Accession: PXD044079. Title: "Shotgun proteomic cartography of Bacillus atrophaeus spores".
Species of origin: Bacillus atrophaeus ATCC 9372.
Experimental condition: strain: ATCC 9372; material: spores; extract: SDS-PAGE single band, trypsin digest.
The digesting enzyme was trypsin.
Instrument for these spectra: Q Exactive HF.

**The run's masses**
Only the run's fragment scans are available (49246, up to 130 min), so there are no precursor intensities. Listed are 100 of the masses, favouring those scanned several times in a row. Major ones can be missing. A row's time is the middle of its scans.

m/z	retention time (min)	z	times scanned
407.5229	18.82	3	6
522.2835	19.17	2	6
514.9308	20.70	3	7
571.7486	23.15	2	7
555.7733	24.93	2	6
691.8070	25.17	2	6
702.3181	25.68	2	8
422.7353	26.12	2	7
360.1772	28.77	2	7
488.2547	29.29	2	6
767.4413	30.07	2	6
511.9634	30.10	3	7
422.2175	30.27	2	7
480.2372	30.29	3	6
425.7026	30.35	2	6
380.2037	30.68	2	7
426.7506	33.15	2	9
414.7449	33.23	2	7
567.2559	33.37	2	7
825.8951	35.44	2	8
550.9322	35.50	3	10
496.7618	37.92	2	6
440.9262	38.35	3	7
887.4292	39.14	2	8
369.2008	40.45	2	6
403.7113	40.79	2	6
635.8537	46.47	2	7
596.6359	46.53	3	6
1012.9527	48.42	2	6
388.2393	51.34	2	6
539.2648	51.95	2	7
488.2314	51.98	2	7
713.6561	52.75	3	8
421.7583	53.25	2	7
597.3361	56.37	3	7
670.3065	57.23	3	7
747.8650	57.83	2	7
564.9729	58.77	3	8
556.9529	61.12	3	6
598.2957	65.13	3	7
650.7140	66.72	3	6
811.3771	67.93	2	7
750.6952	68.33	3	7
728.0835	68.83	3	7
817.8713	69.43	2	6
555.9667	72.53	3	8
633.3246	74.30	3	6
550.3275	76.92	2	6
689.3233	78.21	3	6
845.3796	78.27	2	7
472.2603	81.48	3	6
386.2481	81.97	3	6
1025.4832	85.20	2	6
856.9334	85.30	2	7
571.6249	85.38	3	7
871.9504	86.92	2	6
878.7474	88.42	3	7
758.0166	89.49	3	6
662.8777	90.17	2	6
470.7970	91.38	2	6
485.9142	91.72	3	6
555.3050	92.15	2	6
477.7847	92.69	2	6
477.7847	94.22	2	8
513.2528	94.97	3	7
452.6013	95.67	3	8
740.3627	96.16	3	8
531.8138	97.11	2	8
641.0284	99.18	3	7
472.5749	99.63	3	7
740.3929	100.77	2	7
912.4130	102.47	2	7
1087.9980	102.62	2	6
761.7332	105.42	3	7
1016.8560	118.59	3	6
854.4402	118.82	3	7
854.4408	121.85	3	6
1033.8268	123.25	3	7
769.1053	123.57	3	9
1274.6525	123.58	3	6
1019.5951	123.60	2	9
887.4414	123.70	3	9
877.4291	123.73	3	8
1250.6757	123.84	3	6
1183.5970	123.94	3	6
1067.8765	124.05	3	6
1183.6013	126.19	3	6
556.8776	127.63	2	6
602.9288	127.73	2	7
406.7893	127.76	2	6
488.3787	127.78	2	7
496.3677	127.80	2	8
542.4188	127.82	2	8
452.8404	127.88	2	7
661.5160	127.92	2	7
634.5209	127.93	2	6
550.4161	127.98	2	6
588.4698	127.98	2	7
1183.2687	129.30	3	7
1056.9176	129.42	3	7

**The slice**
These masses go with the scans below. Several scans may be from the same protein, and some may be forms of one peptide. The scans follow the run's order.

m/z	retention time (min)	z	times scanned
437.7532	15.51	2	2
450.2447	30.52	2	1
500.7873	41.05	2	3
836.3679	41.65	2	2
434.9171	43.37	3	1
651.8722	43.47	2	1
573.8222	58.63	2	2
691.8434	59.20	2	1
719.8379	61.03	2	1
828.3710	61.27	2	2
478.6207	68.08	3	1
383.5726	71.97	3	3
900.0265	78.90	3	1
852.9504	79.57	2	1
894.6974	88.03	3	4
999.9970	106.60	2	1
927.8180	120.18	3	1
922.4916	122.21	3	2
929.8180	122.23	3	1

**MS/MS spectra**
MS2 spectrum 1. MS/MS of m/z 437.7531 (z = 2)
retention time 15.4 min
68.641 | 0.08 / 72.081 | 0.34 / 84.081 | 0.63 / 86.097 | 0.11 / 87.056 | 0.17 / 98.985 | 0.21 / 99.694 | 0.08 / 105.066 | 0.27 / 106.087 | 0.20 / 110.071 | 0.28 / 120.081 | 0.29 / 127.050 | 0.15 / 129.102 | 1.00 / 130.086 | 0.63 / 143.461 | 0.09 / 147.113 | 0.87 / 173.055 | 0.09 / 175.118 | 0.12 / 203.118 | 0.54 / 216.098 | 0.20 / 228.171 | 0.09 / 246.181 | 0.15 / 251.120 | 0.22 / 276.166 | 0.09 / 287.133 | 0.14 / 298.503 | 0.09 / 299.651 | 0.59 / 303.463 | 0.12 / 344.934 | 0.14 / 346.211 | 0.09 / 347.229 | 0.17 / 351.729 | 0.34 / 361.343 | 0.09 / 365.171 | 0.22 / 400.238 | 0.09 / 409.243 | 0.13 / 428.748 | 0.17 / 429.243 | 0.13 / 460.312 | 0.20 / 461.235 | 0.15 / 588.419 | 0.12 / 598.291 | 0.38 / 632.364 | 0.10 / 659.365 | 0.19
Ranked matches:
* GDNKLTVK - 0.99
From: 33 kDa chaperonin (hslO, A0ABM5M3H8)
Peak labels:
m/z 147.11: y1
m/z 246.18: y2
m/z 347.23: y3
m/z 460.31: y4
m/z 351.73: y6 2+
m/z 409.24: y7 2+
m/z 173.06: b2
m/z 129.10: y1-H2O
m/z 130.09: y1-NH3
m/z 228.17: y2-H2O
m/z 400.24: y7-H2O 2+
m/z 428.75: precursor-H2O 2+
m/z 429.24: precursor-NH3 2+
m/z 72.08: immonium V
m/z 84.08: immonium K-NH3
m/z 86.10: immonium L/I
m/z 87.06: immonium N

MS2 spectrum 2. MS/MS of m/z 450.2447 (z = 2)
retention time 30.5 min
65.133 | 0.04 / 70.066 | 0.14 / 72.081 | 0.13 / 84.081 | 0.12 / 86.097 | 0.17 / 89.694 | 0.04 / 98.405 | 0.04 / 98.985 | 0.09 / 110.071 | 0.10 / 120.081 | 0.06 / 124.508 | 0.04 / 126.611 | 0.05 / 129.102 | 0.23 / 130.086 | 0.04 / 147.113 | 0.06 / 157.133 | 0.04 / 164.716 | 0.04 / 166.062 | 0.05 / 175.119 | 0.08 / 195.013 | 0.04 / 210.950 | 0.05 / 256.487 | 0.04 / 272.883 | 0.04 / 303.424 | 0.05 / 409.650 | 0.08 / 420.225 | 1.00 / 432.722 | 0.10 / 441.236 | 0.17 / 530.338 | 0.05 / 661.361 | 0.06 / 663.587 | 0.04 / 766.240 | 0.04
Ranked matches: no reliable match

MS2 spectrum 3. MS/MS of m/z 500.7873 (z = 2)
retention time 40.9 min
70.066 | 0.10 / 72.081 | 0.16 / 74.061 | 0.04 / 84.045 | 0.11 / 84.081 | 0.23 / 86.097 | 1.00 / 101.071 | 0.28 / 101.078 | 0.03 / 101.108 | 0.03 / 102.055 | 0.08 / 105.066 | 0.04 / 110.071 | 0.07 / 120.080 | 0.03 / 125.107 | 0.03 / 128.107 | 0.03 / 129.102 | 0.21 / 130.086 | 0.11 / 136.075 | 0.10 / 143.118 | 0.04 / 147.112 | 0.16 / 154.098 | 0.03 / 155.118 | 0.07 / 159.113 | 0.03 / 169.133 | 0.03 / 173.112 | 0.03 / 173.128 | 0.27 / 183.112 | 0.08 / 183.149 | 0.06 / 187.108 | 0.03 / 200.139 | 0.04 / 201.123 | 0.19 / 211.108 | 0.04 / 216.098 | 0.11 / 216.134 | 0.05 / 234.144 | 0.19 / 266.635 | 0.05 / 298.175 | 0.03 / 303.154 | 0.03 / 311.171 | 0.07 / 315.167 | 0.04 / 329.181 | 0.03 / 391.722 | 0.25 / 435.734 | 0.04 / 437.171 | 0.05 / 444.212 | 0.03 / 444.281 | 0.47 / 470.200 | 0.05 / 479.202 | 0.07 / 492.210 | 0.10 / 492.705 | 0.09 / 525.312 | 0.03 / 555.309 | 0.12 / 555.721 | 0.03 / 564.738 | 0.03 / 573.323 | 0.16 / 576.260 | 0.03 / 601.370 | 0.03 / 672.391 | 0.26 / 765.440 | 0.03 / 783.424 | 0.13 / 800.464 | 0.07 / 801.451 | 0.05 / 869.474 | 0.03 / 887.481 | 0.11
Ranked matches:
* LSQVEPISK - 0.99
From: 33 kDa chaperonin (hslO, A0ABM5M3H8)
Peak labels:
m/z 147.11: y1
m/z 234.14: y2
m/z 444.28: y4
m/z 573.32: y5
m/z 672.39: y6
m/z 887.48: y8
m/z 201.12: b2
m/z 329.18: b3
m/z 129.10: y1-H2O
m/z 130.09: y1-NH3
m/z 216.13: y2-H2O
m/z 555.31: y5-H2O
m/z 783.42: y7-NH3
m/z 391.72: y7-H2O 2+
m/z 869.47: y8-H2O
m/z 435.73: y8-NH3 2+
m/z 183.11: b2-H2O
m/z 311.17: b3-H2O
m/z 173.13: a2
m/z 216.10: internal SQ
m/z 298.18: internal PIS
m/z 315.17: internal SQV
m/z 70.07: immonium P
m/z 72.08: immonium V
m/z 84.05: immonium E-H2O
m/z 84.08: immonium K-NH3
m/z 86.10: immonium L/I
m/z 101.07: immonium Q
m/z 101.11: immonium K
m/z 102.06: immonium E

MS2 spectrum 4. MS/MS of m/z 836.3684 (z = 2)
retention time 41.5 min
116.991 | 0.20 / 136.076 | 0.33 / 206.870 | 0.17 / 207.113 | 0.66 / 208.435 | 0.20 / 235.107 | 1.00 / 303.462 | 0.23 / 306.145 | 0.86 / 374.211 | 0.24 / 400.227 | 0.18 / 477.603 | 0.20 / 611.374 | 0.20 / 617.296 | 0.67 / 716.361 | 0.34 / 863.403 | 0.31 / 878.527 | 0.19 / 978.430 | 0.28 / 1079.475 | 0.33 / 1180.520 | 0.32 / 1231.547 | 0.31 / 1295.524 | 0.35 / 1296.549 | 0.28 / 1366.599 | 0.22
Ranked matches:
* AYAADTTDM[+15.9949]VNEAQR - 0.99
From: 33 kDa chaperonin (hslO, A0ABM5M3H8)
Peak labels:
m/z 374.21: y3
m/z 617.30: y5
m/z 716.36: y6
m/z 863.40: y7
m/z 978.43: y8
m/z 1079.48: y9
m/z 1180.52: y10
m/z 1366.60: y12
m/z 235.11: b2
m/z 306.15: b3
m/z 1231.55: y11-CH4SO
m/z 207.11: a2
m/z 136.08: immonium Y

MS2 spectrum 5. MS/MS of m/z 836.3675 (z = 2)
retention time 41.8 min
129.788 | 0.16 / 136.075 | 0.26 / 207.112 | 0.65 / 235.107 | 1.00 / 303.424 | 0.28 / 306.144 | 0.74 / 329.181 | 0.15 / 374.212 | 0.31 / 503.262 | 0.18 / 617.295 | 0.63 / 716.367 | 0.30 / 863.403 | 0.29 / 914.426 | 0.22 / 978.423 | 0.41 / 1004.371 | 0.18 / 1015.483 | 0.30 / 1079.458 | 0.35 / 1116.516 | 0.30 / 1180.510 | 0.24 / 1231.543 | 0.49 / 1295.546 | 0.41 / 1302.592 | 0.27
The same precursor as scan 4 and at about the same time. The peaks in common include that scan's b3, y3, y5, y6, y7, y8, y9 and y10.
Ranked matches:
* AYAADTTDM[+15.9949]VNEAQR - 0.99
From: 33 kDa chaperonin (hslO, A0ABM5M3H8)
Peak labels:
m/z 374.21: y3
m/z 503.26: y4
m/z 617.30: y5
m/z 716.37: y6
m/z 863.40: y7
m/z 978.42: y8
m/z 1079.46: y9
m/z 1180.51: y10
m/z 1295.55: y11
m/z 235.11: b2
m/z 306.14: b3
m/z 914.43: y8-CH4SO
m/z 1116.52: y10-CH4SO
m/z 1231.54: y11-CH4SO
m/z 1302.59: y12-CH4SO
m/z 207.11: a2
m/z 136.08: immonium Y

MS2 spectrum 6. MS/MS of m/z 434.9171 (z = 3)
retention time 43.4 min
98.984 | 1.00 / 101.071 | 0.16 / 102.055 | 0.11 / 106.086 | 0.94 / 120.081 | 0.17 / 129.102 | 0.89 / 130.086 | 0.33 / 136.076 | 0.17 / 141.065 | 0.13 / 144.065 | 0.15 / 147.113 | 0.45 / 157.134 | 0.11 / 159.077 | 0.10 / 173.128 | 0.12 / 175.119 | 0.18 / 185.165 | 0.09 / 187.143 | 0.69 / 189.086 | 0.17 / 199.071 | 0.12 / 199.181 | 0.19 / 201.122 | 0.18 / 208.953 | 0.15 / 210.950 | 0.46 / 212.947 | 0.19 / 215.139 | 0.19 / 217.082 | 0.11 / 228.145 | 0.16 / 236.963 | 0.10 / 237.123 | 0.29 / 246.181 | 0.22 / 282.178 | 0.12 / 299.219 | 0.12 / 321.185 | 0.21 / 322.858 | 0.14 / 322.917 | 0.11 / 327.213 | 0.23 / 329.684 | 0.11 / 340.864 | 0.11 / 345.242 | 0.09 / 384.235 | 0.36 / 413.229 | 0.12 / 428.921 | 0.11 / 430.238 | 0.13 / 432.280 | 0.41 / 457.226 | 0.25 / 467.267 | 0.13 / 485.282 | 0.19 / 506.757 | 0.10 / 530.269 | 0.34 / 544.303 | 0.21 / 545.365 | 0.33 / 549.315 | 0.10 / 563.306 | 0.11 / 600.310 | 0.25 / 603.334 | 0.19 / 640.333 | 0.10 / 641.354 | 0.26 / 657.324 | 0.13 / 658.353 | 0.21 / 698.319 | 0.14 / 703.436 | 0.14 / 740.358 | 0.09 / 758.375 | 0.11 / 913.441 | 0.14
Ranked matches:
* RAVGTDGTLSVVK - 0.99
From: 33 kDa chaperonin (hslO, A0ABM5M3H8)
Peak labels:
m/z 147.11: y1
m/z 246.18: y2
m/z 173.13: y3 2+
m/z 432.28: y4
m/z 545.37: y5
m/z 703.44: y7
m/z 228.15: b2
m/z 327.21: b3
m/z 384.24: b4
m/z 485.28: b5
m/z 600.31: b6
m/z 657.32: b7
m/z 758.38: b8
m/z 129.10: y1-H2O
m/z 130.09: y1-NH3
m/z 467.27: b5-H2O
m/z 299.22: a3

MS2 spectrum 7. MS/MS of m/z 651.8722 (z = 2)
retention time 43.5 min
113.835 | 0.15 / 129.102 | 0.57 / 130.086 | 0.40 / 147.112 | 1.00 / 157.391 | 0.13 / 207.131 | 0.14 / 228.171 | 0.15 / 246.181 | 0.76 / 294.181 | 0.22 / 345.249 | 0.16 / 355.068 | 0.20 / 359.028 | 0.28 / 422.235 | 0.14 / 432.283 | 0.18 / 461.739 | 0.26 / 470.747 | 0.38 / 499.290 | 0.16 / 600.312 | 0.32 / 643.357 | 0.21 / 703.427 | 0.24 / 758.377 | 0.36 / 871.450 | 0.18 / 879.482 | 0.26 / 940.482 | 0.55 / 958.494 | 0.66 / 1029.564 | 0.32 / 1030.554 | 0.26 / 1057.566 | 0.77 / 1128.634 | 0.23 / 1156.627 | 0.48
Same neutral mass as scan 6, in a different charge state and at about the same time. Recurring here: that scan's b6, b8, y1, y2, y4 and y7.
Ranked matches:
* RAVGTDGTLSVVK - 0.99
From: 33 kDa chaperonin (hslO, A0ABM5M3H8)
Peak labels:
m/z 147.11: y1
m/z 246.18: y2
m/z 345.25: y3
m/z 432.28: y4
m/z 703.43: y7
m/z 600.31: b6
m/z 758.38: b8
m/z 958.49: b10
m/z 1057.57: b11
m/z 1156.63: b12
m/z 129.10: y1-H2O
m/z 130.09: y1-NH3
m/z 228.17: y2-H2O
m/z 1128.63: y12-H2O
m/z 940.48: b10-H2O
m/z 470.75: b10-H2O 2+
m/z 1029.56: a11
m/z 643.36: precursor-NH3 2+

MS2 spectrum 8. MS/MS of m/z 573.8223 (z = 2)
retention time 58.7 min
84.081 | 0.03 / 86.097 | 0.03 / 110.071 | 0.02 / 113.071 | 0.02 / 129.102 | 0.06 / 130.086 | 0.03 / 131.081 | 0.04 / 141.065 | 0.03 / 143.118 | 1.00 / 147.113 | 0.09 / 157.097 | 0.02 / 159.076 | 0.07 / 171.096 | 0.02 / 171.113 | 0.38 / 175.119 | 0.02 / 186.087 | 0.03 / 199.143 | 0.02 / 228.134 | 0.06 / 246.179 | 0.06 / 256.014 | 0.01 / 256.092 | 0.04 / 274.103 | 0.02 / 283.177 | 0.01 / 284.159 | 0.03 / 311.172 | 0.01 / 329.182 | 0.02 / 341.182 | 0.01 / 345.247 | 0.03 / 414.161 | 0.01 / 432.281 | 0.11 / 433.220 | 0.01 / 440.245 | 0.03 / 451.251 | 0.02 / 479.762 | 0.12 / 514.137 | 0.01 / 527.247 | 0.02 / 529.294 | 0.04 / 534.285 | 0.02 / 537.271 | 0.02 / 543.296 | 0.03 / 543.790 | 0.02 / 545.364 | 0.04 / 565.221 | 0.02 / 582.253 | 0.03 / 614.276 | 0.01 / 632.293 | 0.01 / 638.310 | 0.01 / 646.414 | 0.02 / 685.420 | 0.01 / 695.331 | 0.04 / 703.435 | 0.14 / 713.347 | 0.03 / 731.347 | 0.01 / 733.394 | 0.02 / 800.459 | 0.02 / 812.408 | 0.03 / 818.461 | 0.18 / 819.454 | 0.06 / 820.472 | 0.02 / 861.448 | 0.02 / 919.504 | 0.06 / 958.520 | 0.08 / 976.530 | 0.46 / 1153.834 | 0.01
Compared with scan 6, this peptide measures about 156.10 Da lighter. The peaks in common include scan 6's y1, y2, y4, y5 and y7. Moved by the same mass: that scan's b3 to 171.11 (b2 here), b4 to 228.13 (b3 here), b5 to 329.18 (b4 here).
Ranked matches:
* AVGTDGTLSVVK - 0.99
From: 33 kDa chaperonin (hslO, A0ABM5M3H8)
Peak labels:
m/z 147.11: y1
m/z 246.18: y2
m/z 345.25: y3
m/z 432.28: y4
m/z 545.36: y5
m/z 646.41: y6
m/z 703.44: y7
m/z 818.46: y8
m/z 919.50: y9
m/z 976.53: y10
m/z 171.11: b2
m/z 228.13: b3
m/z 329.18: b4
m/z 129.10: y1-H2O
m/z 130.09: y1-NH3
m/z 685.42: y7-H2O
m/z 800.46: y8-H2O
m/z 451.25: y9-H2O 2+
m/z 958.52: y10-H2O
m/z 479.76: y10-H2O 2+
m/z 529.29: y11-H2O 2+
m/z 311.17: b4-H2O
m/z 143.12: a2
m/z 131.08: internal GT-CO
m/z 141.07: internal GT-H2O
m/z 157.10: internal VG
m/z 159.08: internal GT
m/z 199.14: internal VV
m/z 256.09: internal GTD-H2O
m/z 274.10: internal GTD
m/z 84.08: immonium K-NH3
m/z 86.10: immonium L/I

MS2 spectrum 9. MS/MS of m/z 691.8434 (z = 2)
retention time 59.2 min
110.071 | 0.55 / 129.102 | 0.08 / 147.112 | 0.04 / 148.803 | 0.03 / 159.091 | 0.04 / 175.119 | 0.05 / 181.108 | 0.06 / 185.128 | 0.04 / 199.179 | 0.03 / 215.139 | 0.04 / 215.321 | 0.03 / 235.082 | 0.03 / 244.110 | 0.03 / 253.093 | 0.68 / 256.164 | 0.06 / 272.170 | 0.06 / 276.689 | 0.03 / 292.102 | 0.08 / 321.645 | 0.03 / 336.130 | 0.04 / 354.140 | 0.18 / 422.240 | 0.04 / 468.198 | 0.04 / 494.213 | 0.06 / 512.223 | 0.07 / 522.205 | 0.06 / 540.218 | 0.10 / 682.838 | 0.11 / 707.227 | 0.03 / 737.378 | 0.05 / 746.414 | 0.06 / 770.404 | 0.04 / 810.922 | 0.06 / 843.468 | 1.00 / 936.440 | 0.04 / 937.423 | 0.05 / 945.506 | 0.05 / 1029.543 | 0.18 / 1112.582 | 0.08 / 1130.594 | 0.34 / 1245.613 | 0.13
Ranked matches:
* HDTWPTASAAIGR - 0.99
From: 33 kDa chaperonin (hslO, A0ABM5M3H8)
Peak labels:
m/z 175.12: y1
m/z 746.41: y8
m/z 843.47: y9
m/z 422.24: y9 2+
m/z 1029.54: y10
m/z 1130.59: y11
m/z 1245.61: y12
m/z 253.09: b2
m/z 354.14: b3
m/z 540.22: b4
m/z 1112.58: y11-H2O
m/z 235.08: b2-H2O
m/z 336.13: b3-H2O
m/z 522.21: b4-H2O
m/z 512.22: a4
m/z 682.84: precursor-H2O 2+
m/z 185.13: internal AI
m/z 256.16: internal AAI
m/z 110.07: immonium H
m/z 159.09: immonium W

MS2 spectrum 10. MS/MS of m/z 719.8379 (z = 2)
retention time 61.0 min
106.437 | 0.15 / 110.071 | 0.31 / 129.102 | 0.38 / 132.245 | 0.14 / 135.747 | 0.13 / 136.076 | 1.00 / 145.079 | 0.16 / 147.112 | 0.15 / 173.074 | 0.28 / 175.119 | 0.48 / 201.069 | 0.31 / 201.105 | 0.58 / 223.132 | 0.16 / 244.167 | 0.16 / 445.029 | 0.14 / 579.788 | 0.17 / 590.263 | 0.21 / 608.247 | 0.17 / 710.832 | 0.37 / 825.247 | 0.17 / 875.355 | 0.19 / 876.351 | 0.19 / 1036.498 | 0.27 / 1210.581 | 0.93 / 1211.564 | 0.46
Ranked matches: not identified

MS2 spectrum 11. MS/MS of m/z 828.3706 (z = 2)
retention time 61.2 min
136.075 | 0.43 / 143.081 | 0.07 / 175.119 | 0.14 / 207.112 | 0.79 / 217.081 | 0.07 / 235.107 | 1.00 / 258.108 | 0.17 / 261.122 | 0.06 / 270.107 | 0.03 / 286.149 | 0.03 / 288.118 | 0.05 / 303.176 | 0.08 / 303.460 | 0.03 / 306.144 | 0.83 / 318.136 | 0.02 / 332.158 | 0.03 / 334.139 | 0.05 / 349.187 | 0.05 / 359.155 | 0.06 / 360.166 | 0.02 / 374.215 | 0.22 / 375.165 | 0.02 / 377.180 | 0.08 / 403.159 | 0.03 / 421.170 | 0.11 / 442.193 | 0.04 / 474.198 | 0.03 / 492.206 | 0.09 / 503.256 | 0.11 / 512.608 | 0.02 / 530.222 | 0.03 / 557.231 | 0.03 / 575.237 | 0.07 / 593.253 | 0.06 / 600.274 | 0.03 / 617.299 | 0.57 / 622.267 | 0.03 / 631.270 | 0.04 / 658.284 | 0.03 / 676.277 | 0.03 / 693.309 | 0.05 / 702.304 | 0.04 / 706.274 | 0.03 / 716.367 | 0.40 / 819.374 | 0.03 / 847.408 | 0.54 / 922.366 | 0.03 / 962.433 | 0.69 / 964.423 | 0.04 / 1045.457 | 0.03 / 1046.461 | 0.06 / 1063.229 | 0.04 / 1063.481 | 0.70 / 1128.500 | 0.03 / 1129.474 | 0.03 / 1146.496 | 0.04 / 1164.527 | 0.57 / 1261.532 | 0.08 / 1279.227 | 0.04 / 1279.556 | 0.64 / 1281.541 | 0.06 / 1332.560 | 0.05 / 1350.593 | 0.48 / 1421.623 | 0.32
Relative to scan 5, the neutral mass is about 15.99 Da lighter. Recurring here: scan 5's b2, b3, y3, y4, y5 and y6. Shifted by that mass: scan 5's y7 to 847.41, y8 to 962.43, y9 to 1063.48, y10 to 1164.53, y11 to 1279.56.
Ranked matches:
* AYAADTTDMVNEAQR - 0.99
From: 33 kDa chaperonin (hslO, A0ABM5M3H8)
Peak labels:
m/z 175.12: y1
m/z 303.18: y2
m/z 374.22: y3
m/z 503.26: y4
m/z 617.30: y5
m/z 716.37: y6
m/z 847.41: y7
m/z 962.43: y8
m/z 1063.48: y9
m/z 1164.53: y10
m/z 1279.56: y11
m/z 1350.59: y12
m/z 1421.62: y13
m/z 235.11: b2
m/z 306.14: b3
m/z 377.18: b4
m/z 492.21: b5
m/z 593.25: b6
m/z 286.15: y2-NH3
m/z 600.27: y5-NH3
m/z 1046.46: y9-NH3
m/z 631.27: y11-H2O 2+
m/z 474.20: b5-H2O
m/z 922.37: b9-H2O
m/z 207.11: a2
m/z 349.19: a4
m/z 143.08: internal AA
m/z 217.08: internal DT
m/z 258.11: internal AAD
m/z 270.11: internal ADT-H2O
m/z 288.12: internal ADT
m/z 359.16: internal AADT
m/z 421.17: internal YAAD
m/z 136.08: immonium Y

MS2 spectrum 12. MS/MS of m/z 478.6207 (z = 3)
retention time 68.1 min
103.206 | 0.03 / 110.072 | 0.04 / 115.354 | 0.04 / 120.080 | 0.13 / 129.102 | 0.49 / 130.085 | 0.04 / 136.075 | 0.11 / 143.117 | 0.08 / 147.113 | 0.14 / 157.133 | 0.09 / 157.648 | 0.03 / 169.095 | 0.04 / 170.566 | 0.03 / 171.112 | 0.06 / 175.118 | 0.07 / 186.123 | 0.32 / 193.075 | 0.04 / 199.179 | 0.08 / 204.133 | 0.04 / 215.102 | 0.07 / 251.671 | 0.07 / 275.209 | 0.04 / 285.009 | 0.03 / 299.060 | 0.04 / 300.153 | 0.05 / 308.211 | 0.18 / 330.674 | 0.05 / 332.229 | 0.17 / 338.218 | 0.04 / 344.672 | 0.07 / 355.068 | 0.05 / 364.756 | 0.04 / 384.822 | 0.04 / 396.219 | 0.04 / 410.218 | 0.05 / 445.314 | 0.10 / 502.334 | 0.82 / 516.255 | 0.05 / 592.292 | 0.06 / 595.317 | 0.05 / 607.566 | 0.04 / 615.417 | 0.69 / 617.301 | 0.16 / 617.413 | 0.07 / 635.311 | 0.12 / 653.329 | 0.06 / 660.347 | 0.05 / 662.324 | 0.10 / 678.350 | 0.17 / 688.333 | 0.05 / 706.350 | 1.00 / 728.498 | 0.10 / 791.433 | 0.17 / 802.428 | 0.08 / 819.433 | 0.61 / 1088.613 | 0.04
Ranked matches:
* ERFTTAILGLGKK - 0.99
From: 33 kDa chaperonin (hslO, A0ABM5M3H8)
Peak labels:
m/z 147.11: y1
m/z 275.21: y2
m/z 332.23: y3
m/z 445.31: y4
m/z 502.33: y5
m/z 251.67: y5 2+
m/z 615.42: y6
m/z 308.21: y6 2+
m/z 728.50: y7
m/z 364.76: y7 2+
m/z 635.31: b5
m/z 706.35: b6
m/z 819.43: b7
m/z 410.22: b7 2+
m/z 129.10: y1-H2O
m/z 130.09: y1-NH3
m/z 516.26: b4-H2O
m/z 617.30: b5-H2O
m/z 688.33: b6-H2O
m/z 344.67: b6-H2O 2+
m/z 143.12: internal LG-CO
m/z 171.11: internal LG
m/z 186.12: internal GK
m/z 120.08: immonium F

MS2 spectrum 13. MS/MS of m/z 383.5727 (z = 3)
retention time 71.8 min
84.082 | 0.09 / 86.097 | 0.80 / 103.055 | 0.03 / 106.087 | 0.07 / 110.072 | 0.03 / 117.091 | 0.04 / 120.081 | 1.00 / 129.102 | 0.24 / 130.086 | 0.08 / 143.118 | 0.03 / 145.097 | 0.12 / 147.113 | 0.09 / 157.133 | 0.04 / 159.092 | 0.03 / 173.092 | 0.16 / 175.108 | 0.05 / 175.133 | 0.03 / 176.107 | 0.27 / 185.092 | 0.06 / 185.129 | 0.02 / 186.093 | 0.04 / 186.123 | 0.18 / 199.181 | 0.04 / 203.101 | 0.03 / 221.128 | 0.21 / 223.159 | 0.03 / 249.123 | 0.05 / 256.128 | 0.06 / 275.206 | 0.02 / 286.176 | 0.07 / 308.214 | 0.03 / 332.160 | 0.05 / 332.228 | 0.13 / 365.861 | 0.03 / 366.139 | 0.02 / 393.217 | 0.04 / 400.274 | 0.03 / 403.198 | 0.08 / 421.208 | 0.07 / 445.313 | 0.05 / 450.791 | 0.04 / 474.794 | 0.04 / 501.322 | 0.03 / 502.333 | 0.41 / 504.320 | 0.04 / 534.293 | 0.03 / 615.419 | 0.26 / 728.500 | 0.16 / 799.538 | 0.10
Against scan 12, this peptide measures about 285.14 Da lighter. Recurring here: that scan's y1, y2, y3, y4, y5, y6, y6 2+ and y7. Moved by the same mass: that scan's b6 to 421.21 (b4 here), b7 to 534.29 (b5 here).
Ranked matches:
* FTTAILGLGKK - 0.99
From: 33 kDa chaperonin (hslO, A0ABM5M3H8)
Peak labels:
m/z 147.11: y1
m/z 275.21: y2
m/z 332.23: y3
m/z 445.31: y4
m/z 223.16: y4 2+
m/z 502.33: y5
m/z 615.42: y6
m/z 308.21: y6 2+
m/z 728.50: y7
m/z 799.54: y8
m/z 400.27: y8 2+
m/z 450.79: y9 2+
m/z 501.32: y10 2+
m/z 249.12: b2
m/z 421.21: b4
m/z 534.29: b5
m/z 129.10: y1-H2O
m/z 130.09: y1-NH3
m/z 332.16: b3-H2O
m/z 403.20: b4-H2O
m/z 221.13: a2
m/z 145.10: internal TA-CO
m/z 157.13: internal AI-CO
m/z 173.09: internal TA
m/z 175.11: internal TT-CO
m/z 185.09: internal TT-H2O
m/z 185.13: internal AI
m/z 186.12: internal GK
m/z 203.10: internal TT
m/z 286.18: internal TAI
m/z 84.08: immonium K-NH3
m/z 86.10: immonium L/I
m/z 120.08: immonium F

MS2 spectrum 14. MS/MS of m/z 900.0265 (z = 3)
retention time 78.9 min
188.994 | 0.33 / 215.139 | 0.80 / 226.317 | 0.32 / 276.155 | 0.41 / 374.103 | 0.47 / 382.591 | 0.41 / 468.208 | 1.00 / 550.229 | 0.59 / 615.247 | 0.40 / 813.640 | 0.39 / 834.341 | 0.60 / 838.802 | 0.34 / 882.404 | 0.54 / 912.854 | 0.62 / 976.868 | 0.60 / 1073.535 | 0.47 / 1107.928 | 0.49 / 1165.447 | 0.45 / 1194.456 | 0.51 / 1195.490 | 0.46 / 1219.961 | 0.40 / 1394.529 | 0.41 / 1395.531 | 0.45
Ranked matches:
* EIQDM[+15.9949]IEEDGQAEAEC[+57.0215]HFC[+57.0215]NEK - 0.90
From: 33 kDa chaperonin (hslO, A0ABM5M3H8)
Peak labels:
m/z 276.16: y2
m/z 550.23: y4
m/z 834.34: y6
m/z 1194.46: y9
m/z 1394.53: y11
m/z 976.87: y16 2+
m/z 1219.96: y20-NH3 2+
m/z 468.21: b4-H2O
m/z 615.25: b5-H2O
m/z 215.14: a2
m/z 1395.53: y11 isotope

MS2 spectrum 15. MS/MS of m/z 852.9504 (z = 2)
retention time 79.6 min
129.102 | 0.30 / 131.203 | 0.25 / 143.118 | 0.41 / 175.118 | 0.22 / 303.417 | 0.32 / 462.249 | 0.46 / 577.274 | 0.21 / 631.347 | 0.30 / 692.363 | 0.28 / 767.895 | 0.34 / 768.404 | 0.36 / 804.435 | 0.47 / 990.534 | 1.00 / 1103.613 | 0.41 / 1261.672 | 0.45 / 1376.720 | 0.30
Relative to scan 8, the neutral mass is about 558.26 Da heavier. Shifted by that mass: that scan's y2 to 804.44 (y7 here), y4 to 990.53 (y9 here), y5 to 1103.61 (y10 here), y8 to 1376.72 (y13 here).
Ranked matches:
* AVGTDGTLSVVKDVGMR - 0.99
From: 33 kDa chaperonin (hslO, A0ABM5M3H8)
Peak labels:
m/z 175.12: y1
m/z 462.25: y4
m/z 577.27: y5
m/z 804.44: y7
m/z 990.53: y9
m/z 1103.61: y10
m/z 631.35: y12 2+
m/z 1376.72: y13
m/z 767.90: y15 2+
m/z 143.12: a2

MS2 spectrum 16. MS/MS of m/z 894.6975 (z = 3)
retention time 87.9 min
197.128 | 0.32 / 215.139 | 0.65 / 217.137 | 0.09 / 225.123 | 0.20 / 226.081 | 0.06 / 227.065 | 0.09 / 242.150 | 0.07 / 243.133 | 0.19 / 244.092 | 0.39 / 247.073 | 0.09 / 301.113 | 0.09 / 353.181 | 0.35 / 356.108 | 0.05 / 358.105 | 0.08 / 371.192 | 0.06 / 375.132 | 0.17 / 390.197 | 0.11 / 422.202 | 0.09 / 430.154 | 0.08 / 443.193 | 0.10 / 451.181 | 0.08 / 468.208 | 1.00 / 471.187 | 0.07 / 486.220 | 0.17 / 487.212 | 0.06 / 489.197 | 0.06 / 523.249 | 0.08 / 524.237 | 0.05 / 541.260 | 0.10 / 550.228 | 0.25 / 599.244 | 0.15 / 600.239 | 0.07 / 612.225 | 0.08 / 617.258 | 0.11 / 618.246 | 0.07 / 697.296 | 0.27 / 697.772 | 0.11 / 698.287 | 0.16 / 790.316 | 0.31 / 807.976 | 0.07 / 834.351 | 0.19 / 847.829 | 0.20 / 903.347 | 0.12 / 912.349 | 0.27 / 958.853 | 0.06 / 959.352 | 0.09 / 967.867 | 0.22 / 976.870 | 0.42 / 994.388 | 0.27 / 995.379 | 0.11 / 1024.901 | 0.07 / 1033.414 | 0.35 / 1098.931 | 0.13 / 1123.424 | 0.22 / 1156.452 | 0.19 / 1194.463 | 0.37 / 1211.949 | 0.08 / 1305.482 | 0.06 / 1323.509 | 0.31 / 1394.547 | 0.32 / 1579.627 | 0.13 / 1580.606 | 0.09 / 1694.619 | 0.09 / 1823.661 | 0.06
Compared with scan 14, this peptide measures about 15.99 Da lighter. Recurring here: that scan's y4, y6, y9, y11 and y16 2+.
Ranked matches:
* EIQDMIEEDGQAEAEC[+57.0215]HFC[+57.0215]NEK - 0.99
From: 33 kDa chaperonin (hslO, A0ABM5M3H8)
Peak labels:
m/z 390.20: y3
m/z 550.23: y4
m/z 697.30: y5
m/z 834.35: y6
m/z 994.39: y7
m/z 1123.42: y8
m/z 1194.46: y9
m/z 1323.51: y10
m/z 1394.55: y11
m/z 697.77: y11 2+
m/z 1579.63: y13
m/z 790.32: y13 2+
m/z 847.83: y14 2+
m/z 912.35: y15 2+
m/z 976.87: y16 2+
m/z 1033.41: y17 2+
m/z 1098.93: y18 2+
m/z 1156.45: y19 2+
m/z 243.13: b2
m/z 371.19: b3
m/z 486.22: b4
m/z 617.26: b5
m/z 1305.48: y10-H2O
m/z 903.35: y15-H2O 2+
m/z 967.87: y16-H2O 2+
m/z 1024.90: y17-NH3 2+
m/z 1211.95: y20-NH3 2+
m/z 225.12: b2-H2O
m/z 353.18: b3-H2O
m/z 468.21: b4-H2O
m/z 599.24: b5-H2O
m/z 600.24: b5-NH3
m/z 215.14: a2
m/z 242.15: internal IQ
m/z 244.09: internal QD
m/z 247.07: internal DM
m/z 301.11: internal DGQ
m/z 375.13: internal QDM
m/z 430.15: internal EDGQ
m/z 489.20: internal DMIE

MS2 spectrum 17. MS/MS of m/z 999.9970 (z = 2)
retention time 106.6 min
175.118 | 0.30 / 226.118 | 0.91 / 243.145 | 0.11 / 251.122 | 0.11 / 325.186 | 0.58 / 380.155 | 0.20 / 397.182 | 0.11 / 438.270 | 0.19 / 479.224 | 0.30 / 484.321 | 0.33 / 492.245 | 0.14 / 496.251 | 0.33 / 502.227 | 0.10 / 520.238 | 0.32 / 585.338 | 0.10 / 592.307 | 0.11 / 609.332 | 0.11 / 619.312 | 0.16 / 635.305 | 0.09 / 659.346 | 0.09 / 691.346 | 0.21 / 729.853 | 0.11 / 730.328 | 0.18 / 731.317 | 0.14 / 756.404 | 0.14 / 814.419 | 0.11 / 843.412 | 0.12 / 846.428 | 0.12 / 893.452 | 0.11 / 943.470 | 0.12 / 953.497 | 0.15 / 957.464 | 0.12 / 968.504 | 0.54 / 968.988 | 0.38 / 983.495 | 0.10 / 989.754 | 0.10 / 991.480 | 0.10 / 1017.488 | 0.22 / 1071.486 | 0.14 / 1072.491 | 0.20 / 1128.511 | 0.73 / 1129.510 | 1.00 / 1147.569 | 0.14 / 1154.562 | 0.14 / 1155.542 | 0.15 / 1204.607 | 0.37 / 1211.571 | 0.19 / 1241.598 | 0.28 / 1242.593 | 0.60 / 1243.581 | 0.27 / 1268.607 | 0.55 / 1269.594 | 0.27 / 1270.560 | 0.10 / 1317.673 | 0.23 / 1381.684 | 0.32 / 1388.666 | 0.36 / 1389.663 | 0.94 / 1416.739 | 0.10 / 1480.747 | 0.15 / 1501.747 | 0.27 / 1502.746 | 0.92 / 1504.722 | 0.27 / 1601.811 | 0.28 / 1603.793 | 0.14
Ranked matches: none found
A peptide near this m/z would explain some peaks: GNPQVIFIGNNISSSYMR [z=2] - y1 175.12, b4 397.18, b5 496.25, b6 609.33, b7 756.40, y9 1071.49, y10 1128.51, y11 1241.60, y12 1388.67, y13 1501.75

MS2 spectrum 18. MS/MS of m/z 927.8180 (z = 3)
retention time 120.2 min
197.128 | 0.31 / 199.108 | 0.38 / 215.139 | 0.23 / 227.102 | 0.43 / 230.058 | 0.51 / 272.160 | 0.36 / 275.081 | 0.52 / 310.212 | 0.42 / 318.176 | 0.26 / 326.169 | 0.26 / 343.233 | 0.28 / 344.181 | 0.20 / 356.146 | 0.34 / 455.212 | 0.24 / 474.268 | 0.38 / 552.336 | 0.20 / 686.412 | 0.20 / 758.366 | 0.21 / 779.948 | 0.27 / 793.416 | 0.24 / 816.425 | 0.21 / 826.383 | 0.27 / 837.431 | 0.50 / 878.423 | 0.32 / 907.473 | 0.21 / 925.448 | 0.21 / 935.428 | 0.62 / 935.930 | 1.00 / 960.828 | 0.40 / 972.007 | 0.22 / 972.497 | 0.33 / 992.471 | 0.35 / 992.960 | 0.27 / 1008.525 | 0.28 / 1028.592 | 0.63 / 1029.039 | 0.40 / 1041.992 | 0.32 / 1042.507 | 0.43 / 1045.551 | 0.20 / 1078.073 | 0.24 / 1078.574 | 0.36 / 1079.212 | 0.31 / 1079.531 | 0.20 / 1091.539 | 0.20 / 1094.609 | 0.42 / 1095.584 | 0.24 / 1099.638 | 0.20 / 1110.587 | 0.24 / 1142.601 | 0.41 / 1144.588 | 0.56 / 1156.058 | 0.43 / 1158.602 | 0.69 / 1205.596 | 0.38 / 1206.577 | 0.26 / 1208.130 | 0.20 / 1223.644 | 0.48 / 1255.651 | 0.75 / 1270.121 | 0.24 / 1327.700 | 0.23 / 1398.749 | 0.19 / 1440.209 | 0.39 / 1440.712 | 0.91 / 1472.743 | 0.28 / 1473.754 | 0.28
Ranked matches:
* GLTPEEVLEEVLGEKPDILETM[+15.9949]PVK - 0.90
From: 33 kDa chaperonin (hslO, A0ABM5M3H8)
Peak labels:
m/z 343.23: y3
m/z 1158.60: y10
m/z 1472.74: y13
m/z 793.42: y14 2+
m/z 907.47: y16 2+
m/z 972.01: y17 2+
m/z 1078.07: y19 2+
m/z 1142.60: y20 2+
m/z 1255.65: y22 2+
m/z 837.43: y22 3+
m/z 272.16: b3
m/z 816.43: y7-NH3
m/z 1094.61: y10-CH4SO
m/z 1223.64: y22-CH4SO 2+
m/z 1079.53: b10-H2O
m/z 1078.57: y19 2+ isotope
m/z 1473.75: y13 isotope

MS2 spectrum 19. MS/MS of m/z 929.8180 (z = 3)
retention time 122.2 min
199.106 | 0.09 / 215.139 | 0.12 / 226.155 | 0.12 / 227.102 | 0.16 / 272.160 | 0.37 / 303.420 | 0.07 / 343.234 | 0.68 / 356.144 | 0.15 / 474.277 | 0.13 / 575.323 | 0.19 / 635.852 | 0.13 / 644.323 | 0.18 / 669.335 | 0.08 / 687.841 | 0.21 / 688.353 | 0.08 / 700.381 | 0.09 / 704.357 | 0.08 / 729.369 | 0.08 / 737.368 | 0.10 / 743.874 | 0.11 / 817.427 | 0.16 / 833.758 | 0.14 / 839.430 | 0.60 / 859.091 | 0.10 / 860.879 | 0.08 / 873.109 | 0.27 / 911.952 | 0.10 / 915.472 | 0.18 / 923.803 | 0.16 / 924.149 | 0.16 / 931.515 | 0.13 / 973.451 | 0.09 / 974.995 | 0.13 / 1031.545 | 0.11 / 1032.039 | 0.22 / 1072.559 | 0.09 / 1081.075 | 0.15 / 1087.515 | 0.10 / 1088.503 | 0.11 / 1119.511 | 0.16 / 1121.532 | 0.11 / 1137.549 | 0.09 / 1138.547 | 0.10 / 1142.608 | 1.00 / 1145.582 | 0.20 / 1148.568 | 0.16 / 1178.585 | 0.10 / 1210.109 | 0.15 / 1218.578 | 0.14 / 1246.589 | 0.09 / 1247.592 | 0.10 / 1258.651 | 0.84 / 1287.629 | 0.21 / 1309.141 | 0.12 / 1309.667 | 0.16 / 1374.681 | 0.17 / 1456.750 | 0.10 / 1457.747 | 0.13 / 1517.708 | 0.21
Against scan 18, this peptide measures about 6.00 Da heavier. Shared peaks include that scan's b3 and y3. Moved by the same mass, divided by the ion's charge: that scan's y17 2+ to 975.00, y19 2+ to 1081.08, y20 2+ to 1145.58, y22 2+ to 1258.65, y22 3+ to 839.43.
Ranked matches:
* GLTPEEVLEEVLGEKPDILETMPVK plus a sodium ion in place of a proton (+21.982 Da), site not determined - 0.90
From: 33 kDa chaperonin (hslO, A0ABM5M3H8)
Peak labels:
m/z 343.23: y3
m/z 474.28: y4
m/z 575.32: y5
m/z 704.36: y6
m/z 1142.61: y10
m/z 635.85: y11 2+
m/z 700.38: y12 2+
m/z 1456.75: y13
m/z 975.00: y17 2+
m/z 1031.55: y18 2+
m/z 1081.08: y19 2+
m/z 1145.58: y20 2+
m/z 1210.11: y21 2+
m/z 1258.65: y22 2+
m/z 839.43: y22 3+
m/z 873.11: y23 3+
m/z 272.16: b3
m/z 1119.51: b10
m/z 1218.58: b11
m/z 1517.71: b14
m/z 1072.56: y19-NH3 2+
m/z 1148.57: b21-H2O 2+
m/z 923.80: precursor-H2O 3+
m/z 924.15: precursor-NH3 3+
m/z 199.11: internal TP
m/z 215.14: internal LT
m/z 226.16: internal KP
m/z 227.10: internal PE
m/z 356.14: internal PEE
m/z 1032.04: y18 2+ isotope
m/z 1457.75: y13 isotope

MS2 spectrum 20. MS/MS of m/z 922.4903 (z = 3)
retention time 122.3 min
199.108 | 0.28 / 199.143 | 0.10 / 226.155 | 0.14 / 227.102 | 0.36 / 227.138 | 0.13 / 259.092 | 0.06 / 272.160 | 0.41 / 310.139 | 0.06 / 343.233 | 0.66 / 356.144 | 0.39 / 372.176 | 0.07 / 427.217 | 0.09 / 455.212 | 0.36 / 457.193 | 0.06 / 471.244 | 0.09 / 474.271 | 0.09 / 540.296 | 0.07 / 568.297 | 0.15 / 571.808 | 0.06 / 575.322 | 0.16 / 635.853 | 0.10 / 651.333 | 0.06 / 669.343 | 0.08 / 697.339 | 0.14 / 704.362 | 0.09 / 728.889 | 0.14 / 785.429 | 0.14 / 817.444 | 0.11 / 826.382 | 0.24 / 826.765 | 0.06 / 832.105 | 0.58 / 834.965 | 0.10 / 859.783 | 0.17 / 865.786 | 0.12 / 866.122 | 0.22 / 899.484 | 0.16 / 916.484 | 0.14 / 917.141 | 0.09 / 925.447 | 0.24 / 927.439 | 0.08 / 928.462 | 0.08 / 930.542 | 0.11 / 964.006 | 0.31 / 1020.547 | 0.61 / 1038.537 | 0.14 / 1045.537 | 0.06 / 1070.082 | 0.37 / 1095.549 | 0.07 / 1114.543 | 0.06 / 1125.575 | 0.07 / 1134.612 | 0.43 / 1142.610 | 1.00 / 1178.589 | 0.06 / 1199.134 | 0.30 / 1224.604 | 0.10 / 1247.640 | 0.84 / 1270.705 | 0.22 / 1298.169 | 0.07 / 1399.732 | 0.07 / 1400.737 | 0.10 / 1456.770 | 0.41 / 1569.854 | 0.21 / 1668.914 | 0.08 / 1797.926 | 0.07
Against scan 18, the neutral mass is about 15.98 Da lighter. Recurring here: that scan's b3 and y3. Moved by the same mass, divided by the ion's charge: scan 18's y10 to 1142.61, y13 to 1456.77, y14 2+ to 785.43, y16 2+ to 899.48, y17 2+ to 964.01.
Ranked matches:
* GLTPEEVLEEVLGEKPDILETMPVK - 0.99
From: 33 kDa chaperonin (hslO, A0ABM5M3H8)
Peak labels:
m/z 343.23: y3
m/z 474.27: y4
m/z 575.32: y5
m/z 704.36: y6
m/z 817.44: y7
m/z 1142.61: y10
m/z 571.81: y10 2+
m/z 1270.71: y11
m/z 635.85: y11 2+
m/z 1399.73: y12
m/z 1456.77: y13
m/z 728.89: y13 2+
m/z 1569.85: y14
m/z 785.43: y14 2+
m/z 1668.91: y15
m/z 834.97: y15 2+
m/z 899.48: y16 2+
m/z 964.01: y17 2+
m/z 1020.55: y18 2+
m/z 1070.08: y19 2+
m/z 1134.61: y20 2+
m/z 1199.13: y21 2+
m/z 1247.64: y22 2+
m/z 832.11: y22 3+
m/z 1298.17: y23 2+
m/z 865.79: y23 3+
m/z 272.16: b3
m/z 1125.58: y10-NH3
m/z 1178.59: b11-H2O
m/z 916.48: precursor-H2O 3+
m/z 199.11: internal TP
m/z 226.16: internal KP
m/z 227.10: internal PE
m/z 259.09: internal EE
m/z 356.14: internal PEE
m/z 372.18: internal LEE
m/z 455.21: internal PEEV
m/z 457.19: internal TPEE
m/z 471.24: internal EEVL
m/z 568.30: internal PEEVL
m/z 669.34: internal PDILET
m/z 697.34: internal PEEVLE
m/z 866.12: y23 3+ isotope
m/z 1400.74: y12 isotope

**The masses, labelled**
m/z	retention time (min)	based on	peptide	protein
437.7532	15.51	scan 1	GDNKLTVK	hslO
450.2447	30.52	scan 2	unassigned	-
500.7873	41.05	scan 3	LSQVEPISK	hslO
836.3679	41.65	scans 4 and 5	AYAADTTDM[+15.9949]VNEAQR	hslO
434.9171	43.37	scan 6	RAVGTDGTLSVVK	hslO
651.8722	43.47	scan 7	RAVGTDGTLSVVK	hslO
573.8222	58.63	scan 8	AVGTDGTLSVVK	hslO
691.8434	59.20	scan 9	HDTWPTASAAIGR	hslO
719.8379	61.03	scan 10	unassigned	-
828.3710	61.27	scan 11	AYAADTTDMVNEAQR	hslO
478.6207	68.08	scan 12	ERFTTAILGLGKK	hslO
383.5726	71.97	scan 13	FTTAILGLGKK	hslO
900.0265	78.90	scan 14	EIQDM[+15.9949]IEEDGQAEAEC[+57.0215]HFC[+57.0215]NEK	hslO
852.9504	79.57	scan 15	AVGTDGTLSVVKDVGMR	hslO
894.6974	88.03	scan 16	EIQDMIEEDGQAEAEC[+57.0215]HFC[+57.0215]NEK	hslO
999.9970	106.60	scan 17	unassigned	-
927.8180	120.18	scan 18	GLTPEEVLEEVLGEKPDILETM[+15.9949]PVK	hslO
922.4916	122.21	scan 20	GLTPEEVLEEVLGEKPDILETMPVK	hslO
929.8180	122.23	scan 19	GLTPEEVLEEVLGEKPDILETMPVK plus a sodium ion in place of a proton (+21.982 Da), site not determined	hslO

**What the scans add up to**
- Scans 1, 3, 4, 5, 6, 7, 8, 9, 11, 12, 13, 14, 15, 16, 18, 19 and 20: 11 peptides of 33 kDa chaperonin (hslO, A0ABM5M3H8). These scans cover residues 16-30, 32-44, 58-65, 108-125, 195-203, 208-232 and 240-274 of its 291 residues.